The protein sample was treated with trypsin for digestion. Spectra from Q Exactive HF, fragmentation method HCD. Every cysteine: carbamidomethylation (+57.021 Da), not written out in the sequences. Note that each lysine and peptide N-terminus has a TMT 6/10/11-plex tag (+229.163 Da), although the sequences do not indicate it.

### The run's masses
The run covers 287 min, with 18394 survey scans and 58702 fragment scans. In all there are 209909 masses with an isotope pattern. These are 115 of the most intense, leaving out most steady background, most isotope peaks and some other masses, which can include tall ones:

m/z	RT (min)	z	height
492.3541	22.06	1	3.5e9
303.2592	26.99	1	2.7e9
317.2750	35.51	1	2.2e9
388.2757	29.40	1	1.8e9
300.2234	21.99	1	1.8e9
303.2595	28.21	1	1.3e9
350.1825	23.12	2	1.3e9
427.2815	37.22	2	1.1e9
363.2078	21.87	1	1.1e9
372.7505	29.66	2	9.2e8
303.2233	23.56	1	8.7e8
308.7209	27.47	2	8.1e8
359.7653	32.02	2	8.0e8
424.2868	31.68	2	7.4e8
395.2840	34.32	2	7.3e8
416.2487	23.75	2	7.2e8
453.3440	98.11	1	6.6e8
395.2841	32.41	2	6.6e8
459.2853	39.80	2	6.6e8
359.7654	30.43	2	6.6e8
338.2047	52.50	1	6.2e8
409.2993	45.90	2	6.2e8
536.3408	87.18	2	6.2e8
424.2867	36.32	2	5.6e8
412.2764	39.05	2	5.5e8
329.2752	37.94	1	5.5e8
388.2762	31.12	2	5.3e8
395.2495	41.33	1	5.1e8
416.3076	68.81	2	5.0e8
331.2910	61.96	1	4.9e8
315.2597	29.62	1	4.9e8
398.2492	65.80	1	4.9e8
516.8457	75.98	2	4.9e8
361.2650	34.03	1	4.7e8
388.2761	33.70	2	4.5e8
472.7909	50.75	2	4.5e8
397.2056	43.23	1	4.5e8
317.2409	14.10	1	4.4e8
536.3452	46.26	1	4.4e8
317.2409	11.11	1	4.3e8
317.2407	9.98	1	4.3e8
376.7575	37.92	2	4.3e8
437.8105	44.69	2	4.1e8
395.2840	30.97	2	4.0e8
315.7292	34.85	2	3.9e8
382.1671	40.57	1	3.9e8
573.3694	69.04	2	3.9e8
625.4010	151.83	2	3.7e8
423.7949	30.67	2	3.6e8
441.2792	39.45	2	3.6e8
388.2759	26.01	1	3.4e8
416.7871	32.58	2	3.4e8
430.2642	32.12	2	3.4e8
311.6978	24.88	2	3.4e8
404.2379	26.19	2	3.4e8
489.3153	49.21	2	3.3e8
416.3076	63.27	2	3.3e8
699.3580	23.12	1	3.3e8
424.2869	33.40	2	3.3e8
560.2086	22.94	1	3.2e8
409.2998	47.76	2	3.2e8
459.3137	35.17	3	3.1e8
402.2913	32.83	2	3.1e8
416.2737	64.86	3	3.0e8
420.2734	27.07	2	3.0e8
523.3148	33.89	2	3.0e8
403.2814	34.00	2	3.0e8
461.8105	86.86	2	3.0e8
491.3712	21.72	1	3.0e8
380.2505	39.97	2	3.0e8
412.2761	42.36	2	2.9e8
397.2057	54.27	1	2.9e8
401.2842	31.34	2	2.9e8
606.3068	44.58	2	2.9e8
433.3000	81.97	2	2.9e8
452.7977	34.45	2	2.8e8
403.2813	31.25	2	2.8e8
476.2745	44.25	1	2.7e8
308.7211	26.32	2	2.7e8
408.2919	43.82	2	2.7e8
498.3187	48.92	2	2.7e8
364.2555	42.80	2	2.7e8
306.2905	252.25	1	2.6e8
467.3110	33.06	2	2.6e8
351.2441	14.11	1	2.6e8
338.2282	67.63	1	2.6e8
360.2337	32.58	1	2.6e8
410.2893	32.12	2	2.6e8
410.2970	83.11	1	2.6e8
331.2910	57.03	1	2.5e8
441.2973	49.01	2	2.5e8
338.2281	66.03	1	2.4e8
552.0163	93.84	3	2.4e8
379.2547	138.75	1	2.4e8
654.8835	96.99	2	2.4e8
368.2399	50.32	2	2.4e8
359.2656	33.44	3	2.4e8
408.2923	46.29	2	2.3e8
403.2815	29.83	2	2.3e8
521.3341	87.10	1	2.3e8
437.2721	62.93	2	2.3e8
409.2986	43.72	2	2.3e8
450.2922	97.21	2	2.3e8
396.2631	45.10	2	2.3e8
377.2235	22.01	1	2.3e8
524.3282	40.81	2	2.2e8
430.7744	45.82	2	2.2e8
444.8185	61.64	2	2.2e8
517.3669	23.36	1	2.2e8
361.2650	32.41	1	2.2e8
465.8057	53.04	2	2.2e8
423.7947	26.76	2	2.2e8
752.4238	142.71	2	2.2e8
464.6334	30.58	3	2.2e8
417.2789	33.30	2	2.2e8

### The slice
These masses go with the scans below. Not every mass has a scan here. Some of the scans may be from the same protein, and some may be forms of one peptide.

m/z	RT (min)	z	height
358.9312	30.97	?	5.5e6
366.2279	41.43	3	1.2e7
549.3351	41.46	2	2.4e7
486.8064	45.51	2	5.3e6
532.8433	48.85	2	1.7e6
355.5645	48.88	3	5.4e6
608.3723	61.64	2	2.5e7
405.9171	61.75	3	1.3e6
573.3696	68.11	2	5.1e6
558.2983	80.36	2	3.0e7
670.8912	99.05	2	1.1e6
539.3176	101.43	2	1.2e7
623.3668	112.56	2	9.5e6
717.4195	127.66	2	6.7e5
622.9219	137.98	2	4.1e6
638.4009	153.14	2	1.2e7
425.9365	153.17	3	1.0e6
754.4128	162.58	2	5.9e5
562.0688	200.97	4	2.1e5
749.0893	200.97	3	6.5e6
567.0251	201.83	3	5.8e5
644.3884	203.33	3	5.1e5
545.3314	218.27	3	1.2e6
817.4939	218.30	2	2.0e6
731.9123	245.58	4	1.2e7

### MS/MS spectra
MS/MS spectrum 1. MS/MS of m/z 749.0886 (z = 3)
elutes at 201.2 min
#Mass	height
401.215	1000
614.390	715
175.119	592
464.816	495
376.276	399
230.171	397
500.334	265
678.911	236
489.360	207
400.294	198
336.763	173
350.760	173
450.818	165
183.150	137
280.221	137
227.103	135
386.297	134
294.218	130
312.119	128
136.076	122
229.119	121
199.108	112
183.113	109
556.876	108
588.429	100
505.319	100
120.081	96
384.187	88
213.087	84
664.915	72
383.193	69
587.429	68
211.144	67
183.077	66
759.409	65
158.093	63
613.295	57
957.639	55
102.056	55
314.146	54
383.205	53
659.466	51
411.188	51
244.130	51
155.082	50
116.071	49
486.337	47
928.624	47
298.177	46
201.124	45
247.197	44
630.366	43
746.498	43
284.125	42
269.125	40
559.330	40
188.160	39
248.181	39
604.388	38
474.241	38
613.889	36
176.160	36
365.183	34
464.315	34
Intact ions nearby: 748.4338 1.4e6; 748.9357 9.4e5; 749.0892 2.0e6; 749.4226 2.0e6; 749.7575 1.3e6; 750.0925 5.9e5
Likeliest peptide: KLVEALDDYIPEPER (99%)
Identified fragments:
102.056 → E immonium
136.076 → Y immonium
158.093 → y1-17
175.119 → y1
183.150 → internal IP-28
199.108 → internal PE-28
201.124 → internal VE-28
211.144 → internal IP
227.103 → internal PE
229.119 → internal VE
230.171 → cleaved tag
294.218 → b1^2+
350.760 → b2^2+
383.205 → y3-18
384.187 → y3-17
400.294 → b3^2+
401.215 → y3
464.816 → b4^2+
500.334 → b5^2+
556.876 → b6^2+
587.429 → b1
614.390 → b7^2+
928.624 → b4

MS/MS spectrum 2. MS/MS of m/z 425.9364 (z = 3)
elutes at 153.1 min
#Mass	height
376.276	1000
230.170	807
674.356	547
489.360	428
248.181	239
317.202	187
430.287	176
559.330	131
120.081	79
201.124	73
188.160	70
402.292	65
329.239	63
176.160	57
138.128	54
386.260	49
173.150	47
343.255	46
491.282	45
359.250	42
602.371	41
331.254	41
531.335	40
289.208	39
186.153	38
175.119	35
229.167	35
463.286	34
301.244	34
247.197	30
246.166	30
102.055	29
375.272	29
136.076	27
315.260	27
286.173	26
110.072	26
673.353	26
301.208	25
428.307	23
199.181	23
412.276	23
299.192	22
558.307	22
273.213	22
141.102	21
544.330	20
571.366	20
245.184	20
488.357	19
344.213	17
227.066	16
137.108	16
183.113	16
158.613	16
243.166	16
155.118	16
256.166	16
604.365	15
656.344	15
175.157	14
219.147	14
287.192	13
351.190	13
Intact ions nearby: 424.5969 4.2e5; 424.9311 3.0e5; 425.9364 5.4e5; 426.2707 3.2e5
Likeliest peptide: SLEDIIK (95%)
Identified fragments:
102.055 → E immonium
230.170 → cleaved tag
245.184 → y2^2+
289.208 → a1
317.202 → b1
359.250 → y1-17
376.276 → y1
402.292 → a2
412.276 → b2-18
430.287 → b2
489.360 → y2
531.335 → a3
559.330 → b3
656.344 → b4-18
674.356 → b4

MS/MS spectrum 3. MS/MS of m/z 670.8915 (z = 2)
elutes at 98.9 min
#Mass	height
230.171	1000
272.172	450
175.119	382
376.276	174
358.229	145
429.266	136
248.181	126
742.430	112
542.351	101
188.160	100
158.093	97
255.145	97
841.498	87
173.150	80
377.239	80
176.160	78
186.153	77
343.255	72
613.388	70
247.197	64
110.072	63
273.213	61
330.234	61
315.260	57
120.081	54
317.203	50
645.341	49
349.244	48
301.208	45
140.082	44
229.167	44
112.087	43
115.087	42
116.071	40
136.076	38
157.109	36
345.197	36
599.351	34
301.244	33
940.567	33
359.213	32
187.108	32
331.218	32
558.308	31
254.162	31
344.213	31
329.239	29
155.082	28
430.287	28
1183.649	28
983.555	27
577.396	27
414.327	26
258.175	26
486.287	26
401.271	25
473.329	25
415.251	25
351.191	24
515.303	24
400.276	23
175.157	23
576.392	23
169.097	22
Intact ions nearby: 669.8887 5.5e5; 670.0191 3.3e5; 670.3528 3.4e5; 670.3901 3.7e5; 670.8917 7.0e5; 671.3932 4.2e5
Likeliest peptide: QALAEVVEPR (99%)
Identified fragments:
112.087 → R-17 immonium
157.109 → y1-18
158.093 → y1-17
175.119 → y1
230.171 → cleaved tag
254.162 → y2-18
255.145 → y2-17
272.172 → y2
330.234 → a1
358.229 → b1
401.271 → a2
429.266 → b2
542.351 → b3
599.351 → y5
613.388 → b4
742.430 → b5
841.498 → b6
940.567 → b7
983.555 → y9

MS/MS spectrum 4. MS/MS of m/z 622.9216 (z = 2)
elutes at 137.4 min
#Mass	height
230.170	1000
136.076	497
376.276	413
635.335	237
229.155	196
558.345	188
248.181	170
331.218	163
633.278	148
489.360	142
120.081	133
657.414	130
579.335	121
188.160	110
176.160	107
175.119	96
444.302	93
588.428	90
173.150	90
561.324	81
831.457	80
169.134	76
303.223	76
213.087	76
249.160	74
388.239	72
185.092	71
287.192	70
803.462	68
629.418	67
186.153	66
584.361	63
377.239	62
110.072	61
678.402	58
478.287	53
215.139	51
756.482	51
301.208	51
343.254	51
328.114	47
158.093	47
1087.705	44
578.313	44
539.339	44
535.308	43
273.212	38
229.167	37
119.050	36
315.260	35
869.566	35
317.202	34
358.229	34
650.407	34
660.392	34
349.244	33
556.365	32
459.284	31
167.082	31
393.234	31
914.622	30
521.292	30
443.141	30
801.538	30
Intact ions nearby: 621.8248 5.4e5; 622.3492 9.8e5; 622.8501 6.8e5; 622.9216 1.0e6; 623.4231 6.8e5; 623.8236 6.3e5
Likeliest peptide: TLNVVLK (85%)
Identified fragments:
230.170 → cleaved tag
303.223 → a1
331.218 → b1
376.276 → y1
444.302 → b2
489.360 → y2
558.345 → b3
588.428 → y3
629.418 → a4
657.414 → b4
756.482 → b5
801.538 → y5
869.566 → b6
914.622 → y6

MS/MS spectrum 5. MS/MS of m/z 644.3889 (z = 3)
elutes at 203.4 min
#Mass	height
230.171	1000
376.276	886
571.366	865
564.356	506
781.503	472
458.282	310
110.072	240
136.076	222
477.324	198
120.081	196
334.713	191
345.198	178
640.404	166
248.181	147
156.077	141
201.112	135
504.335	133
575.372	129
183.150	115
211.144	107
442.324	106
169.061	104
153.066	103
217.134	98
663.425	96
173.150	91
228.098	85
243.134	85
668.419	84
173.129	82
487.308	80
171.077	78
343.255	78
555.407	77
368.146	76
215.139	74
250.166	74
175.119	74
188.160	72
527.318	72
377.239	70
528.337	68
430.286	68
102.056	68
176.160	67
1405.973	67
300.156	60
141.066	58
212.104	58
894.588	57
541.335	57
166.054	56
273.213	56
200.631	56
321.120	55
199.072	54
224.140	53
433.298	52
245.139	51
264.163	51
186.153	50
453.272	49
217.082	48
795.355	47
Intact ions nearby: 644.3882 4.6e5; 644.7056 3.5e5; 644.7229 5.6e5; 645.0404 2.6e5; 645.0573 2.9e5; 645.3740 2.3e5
Likeliest peptide: DLLPLIEGSTVSTK (99%)
Identified fragments:
102.056 → E immonium
230.171 → cleaved tag
300.156 → internal IEG
345.198 → b1
376.276 → y1
430.286 → a2
453.272 → internal PLIE
458.282 → b2
477.324 → y2
564.356 → y3
571.366 → b3
663.425 → y4
668.419 → b4
781.503 → b5
894.588 → b6

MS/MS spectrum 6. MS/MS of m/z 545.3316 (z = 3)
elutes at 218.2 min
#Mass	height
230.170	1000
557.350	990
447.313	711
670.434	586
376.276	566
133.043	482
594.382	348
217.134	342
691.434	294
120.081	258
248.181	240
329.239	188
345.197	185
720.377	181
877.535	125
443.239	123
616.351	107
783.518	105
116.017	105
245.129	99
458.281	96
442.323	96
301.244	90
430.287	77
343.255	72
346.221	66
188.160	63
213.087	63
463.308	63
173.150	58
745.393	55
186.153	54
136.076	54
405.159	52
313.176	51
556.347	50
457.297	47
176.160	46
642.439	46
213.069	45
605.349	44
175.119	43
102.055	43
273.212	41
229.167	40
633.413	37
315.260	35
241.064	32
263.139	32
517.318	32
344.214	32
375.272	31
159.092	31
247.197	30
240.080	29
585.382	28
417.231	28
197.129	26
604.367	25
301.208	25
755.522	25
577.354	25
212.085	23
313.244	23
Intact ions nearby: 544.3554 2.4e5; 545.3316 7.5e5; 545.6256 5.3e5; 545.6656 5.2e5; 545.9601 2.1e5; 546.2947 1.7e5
Likeliest peptide: VIDLICPFAK (99%)
Identified fragments:
120.081 → F immonium
133.043 → C(cam) immonium
217.134 → internal PF-28
230.170 → cleaved tag
245.129 → internal PF
301.244 → a1
329.239 → b1
346.221 → y4^2+
376.276 → y1
405.159 → internal CPF
430.287 → y2-17
442.323 → b2
447.313 → y2
557.350 → b3
577.354 → y3-17
594.382 → y3
642.439 → a4
670.434 → b4
691.434 → y4
755.522 → a5
783.518 → b5

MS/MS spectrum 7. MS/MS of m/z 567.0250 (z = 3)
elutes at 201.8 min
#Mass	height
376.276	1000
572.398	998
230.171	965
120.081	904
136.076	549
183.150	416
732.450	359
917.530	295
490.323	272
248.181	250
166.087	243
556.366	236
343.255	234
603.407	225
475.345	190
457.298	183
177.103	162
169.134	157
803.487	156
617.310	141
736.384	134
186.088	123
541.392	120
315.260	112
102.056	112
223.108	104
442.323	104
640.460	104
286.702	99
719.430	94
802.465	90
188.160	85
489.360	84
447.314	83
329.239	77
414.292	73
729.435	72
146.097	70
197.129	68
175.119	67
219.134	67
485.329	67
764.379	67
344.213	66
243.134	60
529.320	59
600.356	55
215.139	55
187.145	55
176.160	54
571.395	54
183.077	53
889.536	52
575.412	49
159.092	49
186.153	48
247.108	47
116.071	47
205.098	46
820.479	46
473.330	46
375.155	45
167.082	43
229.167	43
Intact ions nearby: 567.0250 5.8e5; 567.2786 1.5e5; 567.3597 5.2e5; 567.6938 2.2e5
Likeliest peptide: LFLEANPIPVK (99%)
Identified fragments:
102.056 → E immonium
120.081 → F immonium
169.134 → internal PV-28
186.088 → internal AN
197.129 → internal PV
215.139 → internal LE-28
230.171 → cleaved tag
243.134 → internal LE
286.702 → y3^2+
315.260 → a1
343.255 → b1
376.276 → y1
475.345 → y2
490.323 → b2
572.398 → y3
575.412 → a3
603.407 → b3
732.450 → b4
803.487 → b5
889.536 → a6
917.530 → b6

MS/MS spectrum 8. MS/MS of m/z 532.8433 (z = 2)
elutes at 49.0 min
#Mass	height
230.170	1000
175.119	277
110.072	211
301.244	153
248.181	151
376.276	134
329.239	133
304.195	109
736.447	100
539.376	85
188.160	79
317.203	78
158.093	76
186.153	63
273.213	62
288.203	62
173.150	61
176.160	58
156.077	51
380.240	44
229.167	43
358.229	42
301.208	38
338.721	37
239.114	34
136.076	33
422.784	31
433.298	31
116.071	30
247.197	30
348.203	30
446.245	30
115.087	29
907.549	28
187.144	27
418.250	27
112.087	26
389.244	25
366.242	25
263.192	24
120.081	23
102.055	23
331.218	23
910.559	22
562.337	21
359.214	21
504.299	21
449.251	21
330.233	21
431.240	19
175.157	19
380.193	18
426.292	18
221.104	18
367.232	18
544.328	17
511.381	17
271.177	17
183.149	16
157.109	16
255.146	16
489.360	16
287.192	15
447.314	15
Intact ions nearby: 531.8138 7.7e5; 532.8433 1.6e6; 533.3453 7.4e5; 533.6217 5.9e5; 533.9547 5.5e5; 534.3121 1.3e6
Likeliest peptide: VPLHTLR (98%)
Identified fragments:
110.072 → H immonium
112.087 → R-17 immonium
157.109 → y1-18
158.093 → y1-17
175.119 → y1
230.170 → cleaved tag
255.146 → y4-17^2+
271.177 → y2-17
288.203 → y2
301.244 → a1
329.239 → b1
338.721 → b4^2+
348.203 → internal PLH
380.240 → b5-18^2+
426.292 → b2
449.251 → internal PLHT
511.381 → a3
539.376 → b3
562.337 → internal PLHTL
736.447 → y6

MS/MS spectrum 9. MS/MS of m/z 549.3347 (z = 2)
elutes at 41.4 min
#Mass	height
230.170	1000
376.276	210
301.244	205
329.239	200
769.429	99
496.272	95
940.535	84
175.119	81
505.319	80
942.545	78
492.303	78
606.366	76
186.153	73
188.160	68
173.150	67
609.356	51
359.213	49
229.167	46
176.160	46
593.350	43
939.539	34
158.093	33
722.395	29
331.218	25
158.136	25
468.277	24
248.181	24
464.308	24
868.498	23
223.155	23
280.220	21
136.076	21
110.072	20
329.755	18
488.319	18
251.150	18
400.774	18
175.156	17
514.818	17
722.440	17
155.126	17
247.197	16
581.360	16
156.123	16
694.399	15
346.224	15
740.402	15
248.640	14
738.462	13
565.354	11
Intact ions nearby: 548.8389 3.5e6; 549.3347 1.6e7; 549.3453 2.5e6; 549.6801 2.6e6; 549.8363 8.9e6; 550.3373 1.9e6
Likeliest peptide: EHILLSR as its M+1 isotope (65%)
Identified fragments:
110.072 → H immonium
158.093 → y1-17
175.119 → y1
230.170 → cleaved tag
331.218 → a1
359.213 → b1
468.277 → a2
488.319 → y4
496.272 → b2
581.360 → a3
609.356 → b3
722.440 → b4
738.462 → y6

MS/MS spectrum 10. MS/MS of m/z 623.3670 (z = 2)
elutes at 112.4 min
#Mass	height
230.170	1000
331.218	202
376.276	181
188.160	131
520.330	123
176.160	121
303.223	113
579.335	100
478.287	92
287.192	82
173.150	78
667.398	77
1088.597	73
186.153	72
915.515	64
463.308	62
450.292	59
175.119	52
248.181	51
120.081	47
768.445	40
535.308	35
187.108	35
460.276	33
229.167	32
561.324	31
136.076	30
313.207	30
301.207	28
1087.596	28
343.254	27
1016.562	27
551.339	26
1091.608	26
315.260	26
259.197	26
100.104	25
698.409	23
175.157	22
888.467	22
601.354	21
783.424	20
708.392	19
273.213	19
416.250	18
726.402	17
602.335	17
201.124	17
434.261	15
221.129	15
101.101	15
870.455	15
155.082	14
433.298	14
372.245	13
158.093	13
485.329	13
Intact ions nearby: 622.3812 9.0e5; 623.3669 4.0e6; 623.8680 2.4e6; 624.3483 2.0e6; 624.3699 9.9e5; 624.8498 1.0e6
Likeliest peptide: TFTFGSK (99%)
Identified fragments:
120.081 → F immonium
230.170 → cleaved tag
303.223 → a1
331.218 → b1
376.276 → y1
450.292 → a2
460.276 → b2-18
463.308 → y2
478.287 → b2
520.330 → y3
551.339 → a3
561.324 → b3-18
579.335 → b3
667.398 → y4
698.409 → a4
708.392 → b4-18
726.402 → b4
768.445 → y5
783.424 → b5
870.455 → b6
915.515 → y6

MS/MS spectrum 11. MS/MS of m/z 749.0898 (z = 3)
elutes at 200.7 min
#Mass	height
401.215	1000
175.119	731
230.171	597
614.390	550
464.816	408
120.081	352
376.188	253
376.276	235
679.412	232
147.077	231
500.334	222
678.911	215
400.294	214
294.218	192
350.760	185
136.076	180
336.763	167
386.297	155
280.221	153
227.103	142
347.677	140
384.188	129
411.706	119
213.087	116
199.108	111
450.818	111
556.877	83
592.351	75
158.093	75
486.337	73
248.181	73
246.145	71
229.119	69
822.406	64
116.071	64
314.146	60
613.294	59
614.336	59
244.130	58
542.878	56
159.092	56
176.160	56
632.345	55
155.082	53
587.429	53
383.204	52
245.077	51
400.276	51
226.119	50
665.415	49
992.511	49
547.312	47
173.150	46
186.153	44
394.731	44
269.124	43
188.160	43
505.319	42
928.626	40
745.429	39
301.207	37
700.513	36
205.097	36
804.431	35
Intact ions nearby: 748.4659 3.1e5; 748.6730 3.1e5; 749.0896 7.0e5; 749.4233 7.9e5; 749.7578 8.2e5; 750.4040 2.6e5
The same precursor as scan 1. Shared peaks include that scan's b3^2+, b4, b4^2+, b5^2+, b6^2+, b7^2+, y1 and y3.
Likeliest peptide: KLVEALDDYIPEPER (99%)
Identified fragments:
136.076 → Y immonium
158.093 → y1-17
175.119 → y1
199.108 → internal PE-28
227.103 → internal PE
229.119 → internal VE
230.171 → cleaved tag
294.218 → b1^2+
350.760 → b2^2+
383.204 → y3-18
384.188 → y3-17
400.294 → b3^2+
401.215 → y3
464.816 → b4^2+
500.334 → b5^2+
556.877 → b6^2+
587.429 → b1
614.390 → b7^2+
700.513 → b2
928.626 → b4

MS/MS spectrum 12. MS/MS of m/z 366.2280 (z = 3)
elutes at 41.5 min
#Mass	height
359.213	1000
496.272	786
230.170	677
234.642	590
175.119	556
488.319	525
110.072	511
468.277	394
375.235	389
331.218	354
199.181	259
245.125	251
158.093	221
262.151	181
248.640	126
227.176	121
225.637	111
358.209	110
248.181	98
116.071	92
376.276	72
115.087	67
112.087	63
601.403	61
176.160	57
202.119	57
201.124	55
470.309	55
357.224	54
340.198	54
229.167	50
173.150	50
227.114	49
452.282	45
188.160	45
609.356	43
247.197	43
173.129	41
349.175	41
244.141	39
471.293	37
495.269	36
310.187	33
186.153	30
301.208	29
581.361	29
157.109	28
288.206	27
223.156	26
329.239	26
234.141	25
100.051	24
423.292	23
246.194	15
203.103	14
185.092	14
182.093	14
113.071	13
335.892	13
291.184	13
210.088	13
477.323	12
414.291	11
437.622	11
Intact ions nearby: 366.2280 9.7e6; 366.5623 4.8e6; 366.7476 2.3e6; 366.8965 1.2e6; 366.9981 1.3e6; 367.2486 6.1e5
Likeliest peptide: EHILLSR (99%)
Identified fragments:
110.072 → H immonium
112.087 → R-17 immonium
157.109 → y1-18
158.093 → y1-17
173.129 → internal LS-28
175.119 → y1
199.181 → internal IL-28
201.124 → internal LS
227.176 → internal IL
230.170 → cleaved tag
244.141 → y2-18
245.125 → y2-17
248.640 → b2^2+
262.151 → y2
301.208 → y5^2+
331.218 → a1
357.224 → y3-18
358.209 → y3-17
359.213 → b1
375.235 → y3
468.277 → a2
470.309 → y4-18
471.293 → y4-17
488.319 → y4
496.272 → b2
581.361 → a3
601.403 → y5
609.356 → b3

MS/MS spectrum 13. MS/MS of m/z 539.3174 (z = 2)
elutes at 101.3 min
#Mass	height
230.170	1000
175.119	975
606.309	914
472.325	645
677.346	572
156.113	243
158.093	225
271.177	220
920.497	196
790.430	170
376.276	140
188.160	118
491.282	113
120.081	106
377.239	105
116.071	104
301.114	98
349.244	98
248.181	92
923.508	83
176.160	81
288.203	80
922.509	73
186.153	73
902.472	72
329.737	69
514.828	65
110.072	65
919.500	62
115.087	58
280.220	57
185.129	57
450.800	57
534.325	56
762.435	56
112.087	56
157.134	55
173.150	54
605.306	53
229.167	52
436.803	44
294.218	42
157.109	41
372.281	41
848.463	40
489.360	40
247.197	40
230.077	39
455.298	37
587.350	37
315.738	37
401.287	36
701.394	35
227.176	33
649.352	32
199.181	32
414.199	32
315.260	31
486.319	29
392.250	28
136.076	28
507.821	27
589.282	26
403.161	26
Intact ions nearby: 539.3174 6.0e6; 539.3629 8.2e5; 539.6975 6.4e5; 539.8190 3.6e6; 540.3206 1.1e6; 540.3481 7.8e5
Likeliest peptide: FNDAIIR (99%)
Identified fragments:
112.087 → R-17 immonium
120.081 → F immonium
157.109 → y1-18
157.134 → internal AI-28
158.093 → y1-17
175.119 → y1
185.129 → internal AI
199.181 → internal II-28
227.176 → internal II
230.077 → internal ND
230.170 → cleaved tag
271.177 → y2-17
288.203 → y2
301.114 → internal NDA
349.244 → a1
377.239 → b1
401.287 → y3
414.199 → internal NDAI
455.298 → y4-17
472.325 → y4
491.282 → b2
587.350 → y5
589.282 → b3-17
606.309 → b3
649.352 → a4
677.346 → b4
701.394 → y6
762.435 → a5
790.430 → b5

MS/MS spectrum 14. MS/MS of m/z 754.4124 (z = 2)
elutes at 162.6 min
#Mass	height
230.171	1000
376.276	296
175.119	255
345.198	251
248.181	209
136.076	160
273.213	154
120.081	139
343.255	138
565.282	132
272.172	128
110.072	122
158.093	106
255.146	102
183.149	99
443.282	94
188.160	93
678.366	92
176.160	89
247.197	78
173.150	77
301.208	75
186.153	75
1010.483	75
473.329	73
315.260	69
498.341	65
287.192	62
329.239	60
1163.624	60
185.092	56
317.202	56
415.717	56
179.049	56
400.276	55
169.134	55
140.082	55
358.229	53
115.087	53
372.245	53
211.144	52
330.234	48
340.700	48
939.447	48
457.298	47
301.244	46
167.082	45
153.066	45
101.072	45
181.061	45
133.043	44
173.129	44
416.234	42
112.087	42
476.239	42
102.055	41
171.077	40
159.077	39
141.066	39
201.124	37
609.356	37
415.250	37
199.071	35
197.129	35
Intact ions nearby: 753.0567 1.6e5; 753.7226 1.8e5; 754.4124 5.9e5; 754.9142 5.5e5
Likeliest peptide: DYGITCALIPR (99%)
Identified fragments:
112.087 → R-17 immonium
133.043 → C(cam) immonium
136.076 → Y immonium
158.093 → y1-17
175.119 → y1
230.171 → cleaved tag
255.146 → y2-17
272.172 → y2
317.202 → a1
345.198 → b1
498.341 → y4
565.282 → b3
678.366 → b4
939.447 → b6
1010.483 → b7
1163.624 → y10

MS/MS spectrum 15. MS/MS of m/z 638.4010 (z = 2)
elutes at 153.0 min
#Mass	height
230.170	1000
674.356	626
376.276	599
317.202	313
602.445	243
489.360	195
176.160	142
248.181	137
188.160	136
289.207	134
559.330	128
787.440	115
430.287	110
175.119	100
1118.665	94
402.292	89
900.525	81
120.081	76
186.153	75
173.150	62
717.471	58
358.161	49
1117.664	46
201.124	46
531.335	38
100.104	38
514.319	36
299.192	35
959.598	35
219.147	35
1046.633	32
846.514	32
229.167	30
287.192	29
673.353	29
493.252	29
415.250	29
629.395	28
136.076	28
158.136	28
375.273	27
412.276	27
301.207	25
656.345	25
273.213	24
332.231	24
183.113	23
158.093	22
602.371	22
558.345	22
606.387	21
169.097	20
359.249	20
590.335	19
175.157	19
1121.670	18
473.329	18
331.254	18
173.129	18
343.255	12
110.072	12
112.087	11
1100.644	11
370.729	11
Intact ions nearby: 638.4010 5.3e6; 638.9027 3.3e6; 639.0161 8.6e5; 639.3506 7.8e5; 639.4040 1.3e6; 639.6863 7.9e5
Same neutral mass as scan 2, at another charge and at about the same time. The peaks in common include scan 2's b1, b2, b3, b4, y1 and y2.
Likeliest peptide: SLEDIIK (95%)
Identified fragments:
230.170 → cleaved tag
289.207 → a1
317.202 → b1
358.161 → internal LED
359.249 → y1-17
376.276 → y1
402.292 → a2
412.276 → b2-18
415.250 → y5-17^2+
430.287 → b2
489.360 → y2
531.335 → a3
559.330 → b3
602.445 → y3
629.395 → parent-18^2+
656.345 → b4-18
674.356 → b4
717.471 → y4
787.440 → b5
846.514 → y5
900.525 → b6
959.598 → y6

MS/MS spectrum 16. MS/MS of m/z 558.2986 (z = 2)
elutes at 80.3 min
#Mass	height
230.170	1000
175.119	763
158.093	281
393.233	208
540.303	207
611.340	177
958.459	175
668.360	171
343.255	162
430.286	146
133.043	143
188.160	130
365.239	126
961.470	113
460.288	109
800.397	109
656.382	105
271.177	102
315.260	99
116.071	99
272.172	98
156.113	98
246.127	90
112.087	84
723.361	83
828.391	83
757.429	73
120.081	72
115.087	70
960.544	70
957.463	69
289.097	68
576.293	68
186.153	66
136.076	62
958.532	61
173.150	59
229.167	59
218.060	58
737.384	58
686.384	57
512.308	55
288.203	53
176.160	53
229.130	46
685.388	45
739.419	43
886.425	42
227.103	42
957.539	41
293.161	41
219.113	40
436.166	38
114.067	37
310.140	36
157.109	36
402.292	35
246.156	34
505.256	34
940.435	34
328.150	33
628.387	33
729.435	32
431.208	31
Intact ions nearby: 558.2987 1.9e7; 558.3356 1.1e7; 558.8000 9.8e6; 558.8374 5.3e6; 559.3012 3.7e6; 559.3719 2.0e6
Likeliest peptide: YFAGCIR (99%)
Identified fragments:
112.087 → R-17 immonium
120.081 → F immonium
133.043 → C(cam) immonium
136.076 → Y immonium
157.109 → y1-18
158.093 → y1-17
175.119 → y1
230.170 → cleaved tag
271.177 → y2-17
288.203 → y2
289.097 → internal AGC
365.239 → a1
393.233 → b1
431.208 → y3-17
436.166 → internal FAGC
505.256 → y4
512.308 → a2
540.303 → b2
576.293 → y5
611.340 → b3
668.360 → b4
723.361 → y6
800.397 → a5
828.391 → b5
Probable second peptide in the scan: LSPETLAR/2 at m/z 558.34, with y2 246.156, b2 430.286, y4 460.288, b4 656.382, y6 686.384, b5 757.429

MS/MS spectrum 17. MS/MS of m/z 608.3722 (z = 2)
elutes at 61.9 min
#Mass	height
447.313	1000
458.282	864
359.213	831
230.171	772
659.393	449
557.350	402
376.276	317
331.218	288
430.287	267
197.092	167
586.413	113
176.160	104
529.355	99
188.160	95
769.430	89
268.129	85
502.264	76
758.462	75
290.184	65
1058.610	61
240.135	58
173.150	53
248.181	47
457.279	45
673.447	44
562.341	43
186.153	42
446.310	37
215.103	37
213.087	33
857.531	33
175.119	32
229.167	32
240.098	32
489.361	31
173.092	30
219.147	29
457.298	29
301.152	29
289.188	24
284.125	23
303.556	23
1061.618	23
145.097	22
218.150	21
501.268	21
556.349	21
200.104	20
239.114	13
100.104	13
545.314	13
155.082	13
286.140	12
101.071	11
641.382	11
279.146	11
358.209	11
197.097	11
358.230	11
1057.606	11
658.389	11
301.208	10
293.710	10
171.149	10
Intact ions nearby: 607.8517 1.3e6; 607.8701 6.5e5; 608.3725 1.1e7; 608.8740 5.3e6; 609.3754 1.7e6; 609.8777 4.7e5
Likeliest peptide: EVVPDAK (99%)
Identified fragments:
213.087 → internal PD
230.171 → cleaved tag
284.125 → internal PDA
331.218 → a1
359.213 → b1
376.276 → y1
430.287 → a2
447.313 → y2
458.282 → b2
529.355 → a3
545.314 → y3-17
557.350 → b3
562.341 → y3
641.382 → y4-18
659.393 → y4
758.462 → y5
769.430 → b5
857.531 → y6

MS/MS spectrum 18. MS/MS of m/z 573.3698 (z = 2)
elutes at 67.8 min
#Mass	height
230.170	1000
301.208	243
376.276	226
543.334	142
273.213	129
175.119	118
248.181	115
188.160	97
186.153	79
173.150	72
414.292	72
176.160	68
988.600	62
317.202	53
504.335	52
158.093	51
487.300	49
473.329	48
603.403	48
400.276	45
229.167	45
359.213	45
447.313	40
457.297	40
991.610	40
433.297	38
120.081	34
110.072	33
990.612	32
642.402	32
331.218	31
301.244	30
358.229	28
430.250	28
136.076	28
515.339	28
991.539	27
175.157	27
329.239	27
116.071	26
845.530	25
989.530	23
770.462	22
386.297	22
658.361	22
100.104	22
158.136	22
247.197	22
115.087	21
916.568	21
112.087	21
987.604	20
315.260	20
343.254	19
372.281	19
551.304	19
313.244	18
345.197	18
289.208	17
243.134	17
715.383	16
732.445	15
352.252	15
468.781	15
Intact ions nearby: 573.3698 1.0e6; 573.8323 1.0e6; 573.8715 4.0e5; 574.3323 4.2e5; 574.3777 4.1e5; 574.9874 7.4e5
Likeliest peptide: ALEVAGK (85%)
Identified fragments:
230.170 → cleaved tag
273.213 → a1
301.208 → b1
376.276 → y1
386.297 → a2
414.292 → b2
433.297 → y2
504.335 → y3
515.339 → a3
543.334 → b3
603.403 → y4
642.402 → b4
732.445 → y5
770.462 → b6
845.530 → y6

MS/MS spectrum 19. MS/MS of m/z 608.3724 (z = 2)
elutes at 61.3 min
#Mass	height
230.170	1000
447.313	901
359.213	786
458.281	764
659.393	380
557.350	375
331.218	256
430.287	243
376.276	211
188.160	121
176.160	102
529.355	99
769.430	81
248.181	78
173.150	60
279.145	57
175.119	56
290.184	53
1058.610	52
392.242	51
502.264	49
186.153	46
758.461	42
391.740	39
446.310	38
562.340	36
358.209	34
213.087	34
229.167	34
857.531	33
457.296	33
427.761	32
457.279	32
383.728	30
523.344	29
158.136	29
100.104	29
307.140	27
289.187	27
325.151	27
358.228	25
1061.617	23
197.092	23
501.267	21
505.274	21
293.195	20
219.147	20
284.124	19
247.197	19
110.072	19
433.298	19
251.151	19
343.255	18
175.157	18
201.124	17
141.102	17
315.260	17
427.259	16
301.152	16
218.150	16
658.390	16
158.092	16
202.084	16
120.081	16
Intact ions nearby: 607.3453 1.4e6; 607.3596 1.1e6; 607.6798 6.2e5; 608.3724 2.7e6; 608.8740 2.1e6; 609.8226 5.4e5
The same precursor as scan 17. Shared peaks include scan 17's b3, b5, y1, y2, y3, y4, y5 and y6.
Likeliest peptide: EVVPDAK (99%)
Identified fragments:
213.087 → internal PD
230.170 → cleaved tag
284.124 → internal PDA
331.218 → a1
359.213 → b1
376.276 → y1
430.287 → a2
447.313 → y2
458.281 → b2
529.355 → a3
557.350 → b3
562.340 → y3
659.393 → y4
758.461 → y5
769.430 → b5
857.531 → y6

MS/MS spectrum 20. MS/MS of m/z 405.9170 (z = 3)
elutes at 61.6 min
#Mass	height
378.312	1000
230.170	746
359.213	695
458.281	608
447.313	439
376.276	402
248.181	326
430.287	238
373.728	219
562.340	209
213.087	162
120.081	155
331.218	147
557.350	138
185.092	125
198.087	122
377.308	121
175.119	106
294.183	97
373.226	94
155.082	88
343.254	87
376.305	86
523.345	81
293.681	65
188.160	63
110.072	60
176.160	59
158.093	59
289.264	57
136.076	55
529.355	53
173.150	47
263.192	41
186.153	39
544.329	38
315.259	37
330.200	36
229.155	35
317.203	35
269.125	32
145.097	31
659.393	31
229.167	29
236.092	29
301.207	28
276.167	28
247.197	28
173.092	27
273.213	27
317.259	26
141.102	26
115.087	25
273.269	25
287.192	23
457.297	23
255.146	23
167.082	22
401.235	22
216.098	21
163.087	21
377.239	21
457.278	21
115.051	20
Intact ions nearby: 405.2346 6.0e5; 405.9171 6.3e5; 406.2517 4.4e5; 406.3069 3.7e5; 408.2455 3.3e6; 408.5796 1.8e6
The same neutral mass as scan 17, at another charge and at about the same time. Shared peaks include that scan's b1, b2, b3, y1, y2, y3 and y4.
Likeliest peptide: EVVPDAK (99%)
Identified fragments:
230.170 → cleaved tag
330.200 → y4^2+
331.218 → a1
359.213 → b1
376.276 → y1
430.287 → a2
447.313 → y2
458.281 → b2
529.355 → a3
544.329 → y3-18
557.350 → b3
562.340 → y3
659.393 → y4

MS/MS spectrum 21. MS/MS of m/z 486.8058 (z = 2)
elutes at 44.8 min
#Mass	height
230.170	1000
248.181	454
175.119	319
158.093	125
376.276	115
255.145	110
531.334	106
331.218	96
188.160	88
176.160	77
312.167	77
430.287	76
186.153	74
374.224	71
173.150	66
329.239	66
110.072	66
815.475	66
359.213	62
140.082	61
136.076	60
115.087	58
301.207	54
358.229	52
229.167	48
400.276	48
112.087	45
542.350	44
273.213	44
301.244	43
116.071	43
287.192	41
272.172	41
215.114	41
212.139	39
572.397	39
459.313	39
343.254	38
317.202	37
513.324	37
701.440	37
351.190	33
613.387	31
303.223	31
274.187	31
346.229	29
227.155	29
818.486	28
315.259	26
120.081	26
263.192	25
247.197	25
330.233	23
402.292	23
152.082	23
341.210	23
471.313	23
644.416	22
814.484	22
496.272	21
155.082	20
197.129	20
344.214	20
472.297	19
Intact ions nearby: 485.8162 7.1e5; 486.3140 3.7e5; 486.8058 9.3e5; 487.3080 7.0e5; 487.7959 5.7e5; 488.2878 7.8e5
Likeliest peptide: TVTLGPR (99%)
Identified fragments:
112.087 → R-17 immonium
158.093 → y1-17
175.119 → y1
230.170 → cleaved tag
255.145 → y2-17
272.172 → y2
303.223 → a1
312.167 → y3-17
331.218 → b1
402.292 → a2
430.287 → b2
513.324 → b3-18
531.334 → b3
644.416 → b4
701.440 → b5

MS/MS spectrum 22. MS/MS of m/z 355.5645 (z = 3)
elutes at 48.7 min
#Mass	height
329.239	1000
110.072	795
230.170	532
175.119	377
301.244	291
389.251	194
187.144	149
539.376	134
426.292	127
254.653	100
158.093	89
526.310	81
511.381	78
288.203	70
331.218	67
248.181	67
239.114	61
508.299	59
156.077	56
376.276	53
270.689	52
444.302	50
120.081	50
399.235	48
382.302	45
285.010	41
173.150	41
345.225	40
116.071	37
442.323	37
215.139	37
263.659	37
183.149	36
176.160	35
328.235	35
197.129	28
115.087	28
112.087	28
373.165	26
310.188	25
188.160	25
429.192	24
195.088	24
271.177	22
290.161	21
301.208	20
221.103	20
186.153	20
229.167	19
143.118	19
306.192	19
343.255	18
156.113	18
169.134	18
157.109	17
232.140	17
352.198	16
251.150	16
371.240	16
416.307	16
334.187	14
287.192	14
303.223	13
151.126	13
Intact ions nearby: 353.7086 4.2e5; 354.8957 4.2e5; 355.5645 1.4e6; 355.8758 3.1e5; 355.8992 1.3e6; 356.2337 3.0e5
The same neutral mass as scan 8, in a different charge state and at about the same time. Recurring here: scan 8's b1, b2, b3, y1 and y2.
Likeliest peptide: VPLHTLR (99%)
Identified fragments:
110.072 → H immonium
112.087 → R-17 immonium
157.109 → y1-18
158.093 → y1-17
175.119 → y1
187.144 → internal TL-28
197.129 → internal TL-18
215.139 → internal TL
221.103 → internal HT-18
230.170 → cleaved tag
239.114 → internal HT
251.150 → internal LH
254.653 → y4-18^2+
263.659 → y4^2+
271.177 → y2-17
288.203 → y2
301.244 → a1
329.239 → b1
334.187 → internal LHT-18
352.198 → internal LHT
371.240 → y3-18
389.251 → y3
426.292 → b2
508.299 → y4-18
511.381 → a3
526.310 → y4
539.376 → b3

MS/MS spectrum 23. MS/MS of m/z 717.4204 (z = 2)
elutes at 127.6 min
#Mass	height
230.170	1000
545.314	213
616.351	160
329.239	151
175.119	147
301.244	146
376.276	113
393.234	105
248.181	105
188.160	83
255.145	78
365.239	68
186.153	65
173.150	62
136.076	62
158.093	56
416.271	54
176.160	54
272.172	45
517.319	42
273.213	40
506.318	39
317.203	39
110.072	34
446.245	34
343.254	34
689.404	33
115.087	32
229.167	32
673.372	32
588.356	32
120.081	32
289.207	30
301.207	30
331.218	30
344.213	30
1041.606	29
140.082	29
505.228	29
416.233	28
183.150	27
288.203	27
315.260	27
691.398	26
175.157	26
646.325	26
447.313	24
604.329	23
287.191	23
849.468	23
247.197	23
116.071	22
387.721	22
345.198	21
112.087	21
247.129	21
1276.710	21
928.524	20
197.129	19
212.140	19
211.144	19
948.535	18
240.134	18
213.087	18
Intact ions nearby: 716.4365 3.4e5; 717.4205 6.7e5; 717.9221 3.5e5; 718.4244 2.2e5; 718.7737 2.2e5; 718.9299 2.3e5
Likeliest peptide: YLGQTGVTLPR (99%)
Identified fragments:
112.087 → R-17 immonium
136.076 → Y immonium
158.093 → y1-17
175.119 → y1
230.170 → cleaved tag
255.145 → y2-17
272.172 → y2
365.239 → a1
393.234 → b1
506.318 → b2
691.398 → b4
849.468 → b6
928.524 → y9
948.535 → b7
1041.606 → y10

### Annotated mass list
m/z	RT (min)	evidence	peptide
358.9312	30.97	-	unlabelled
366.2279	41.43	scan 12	EHILLSR
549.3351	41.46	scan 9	EHILLSR as its M+1 isotope (uncertain)
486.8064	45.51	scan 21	TVTLGPR
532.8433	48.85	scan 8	VPLHTLR
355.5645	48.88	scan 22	VPLHTLR
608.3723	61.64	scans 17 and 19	EVVPDAK
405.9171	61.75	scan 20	EVVPDAK
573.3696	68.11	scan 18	ALEVAGK
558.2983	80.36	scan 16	YFAGCIR
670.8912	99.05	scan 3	QALAEVVEPR
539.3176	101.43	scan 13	FNDAIIR
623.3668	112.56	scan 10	TFTFGSK
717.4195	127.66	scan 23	YLGQTGVTLPR
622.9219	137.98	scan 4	TLNVVLK
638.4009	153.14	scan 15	SLEDIIK
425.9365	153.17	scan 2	SLEDIIK
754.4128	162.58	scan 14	DYGITCALIPR
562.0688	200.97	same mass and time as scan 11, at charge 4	KLVEALDDYIPEPER
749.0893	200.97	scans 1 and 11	KLVEALDDYIPEPER
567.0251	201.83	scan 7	LFLEANPIPVK
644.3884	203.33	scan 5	DLLPLIEGSTVSTK
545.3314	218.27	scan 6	VIDLICPFAK
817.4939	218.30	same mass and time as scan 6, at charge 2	VIDLICPFAK
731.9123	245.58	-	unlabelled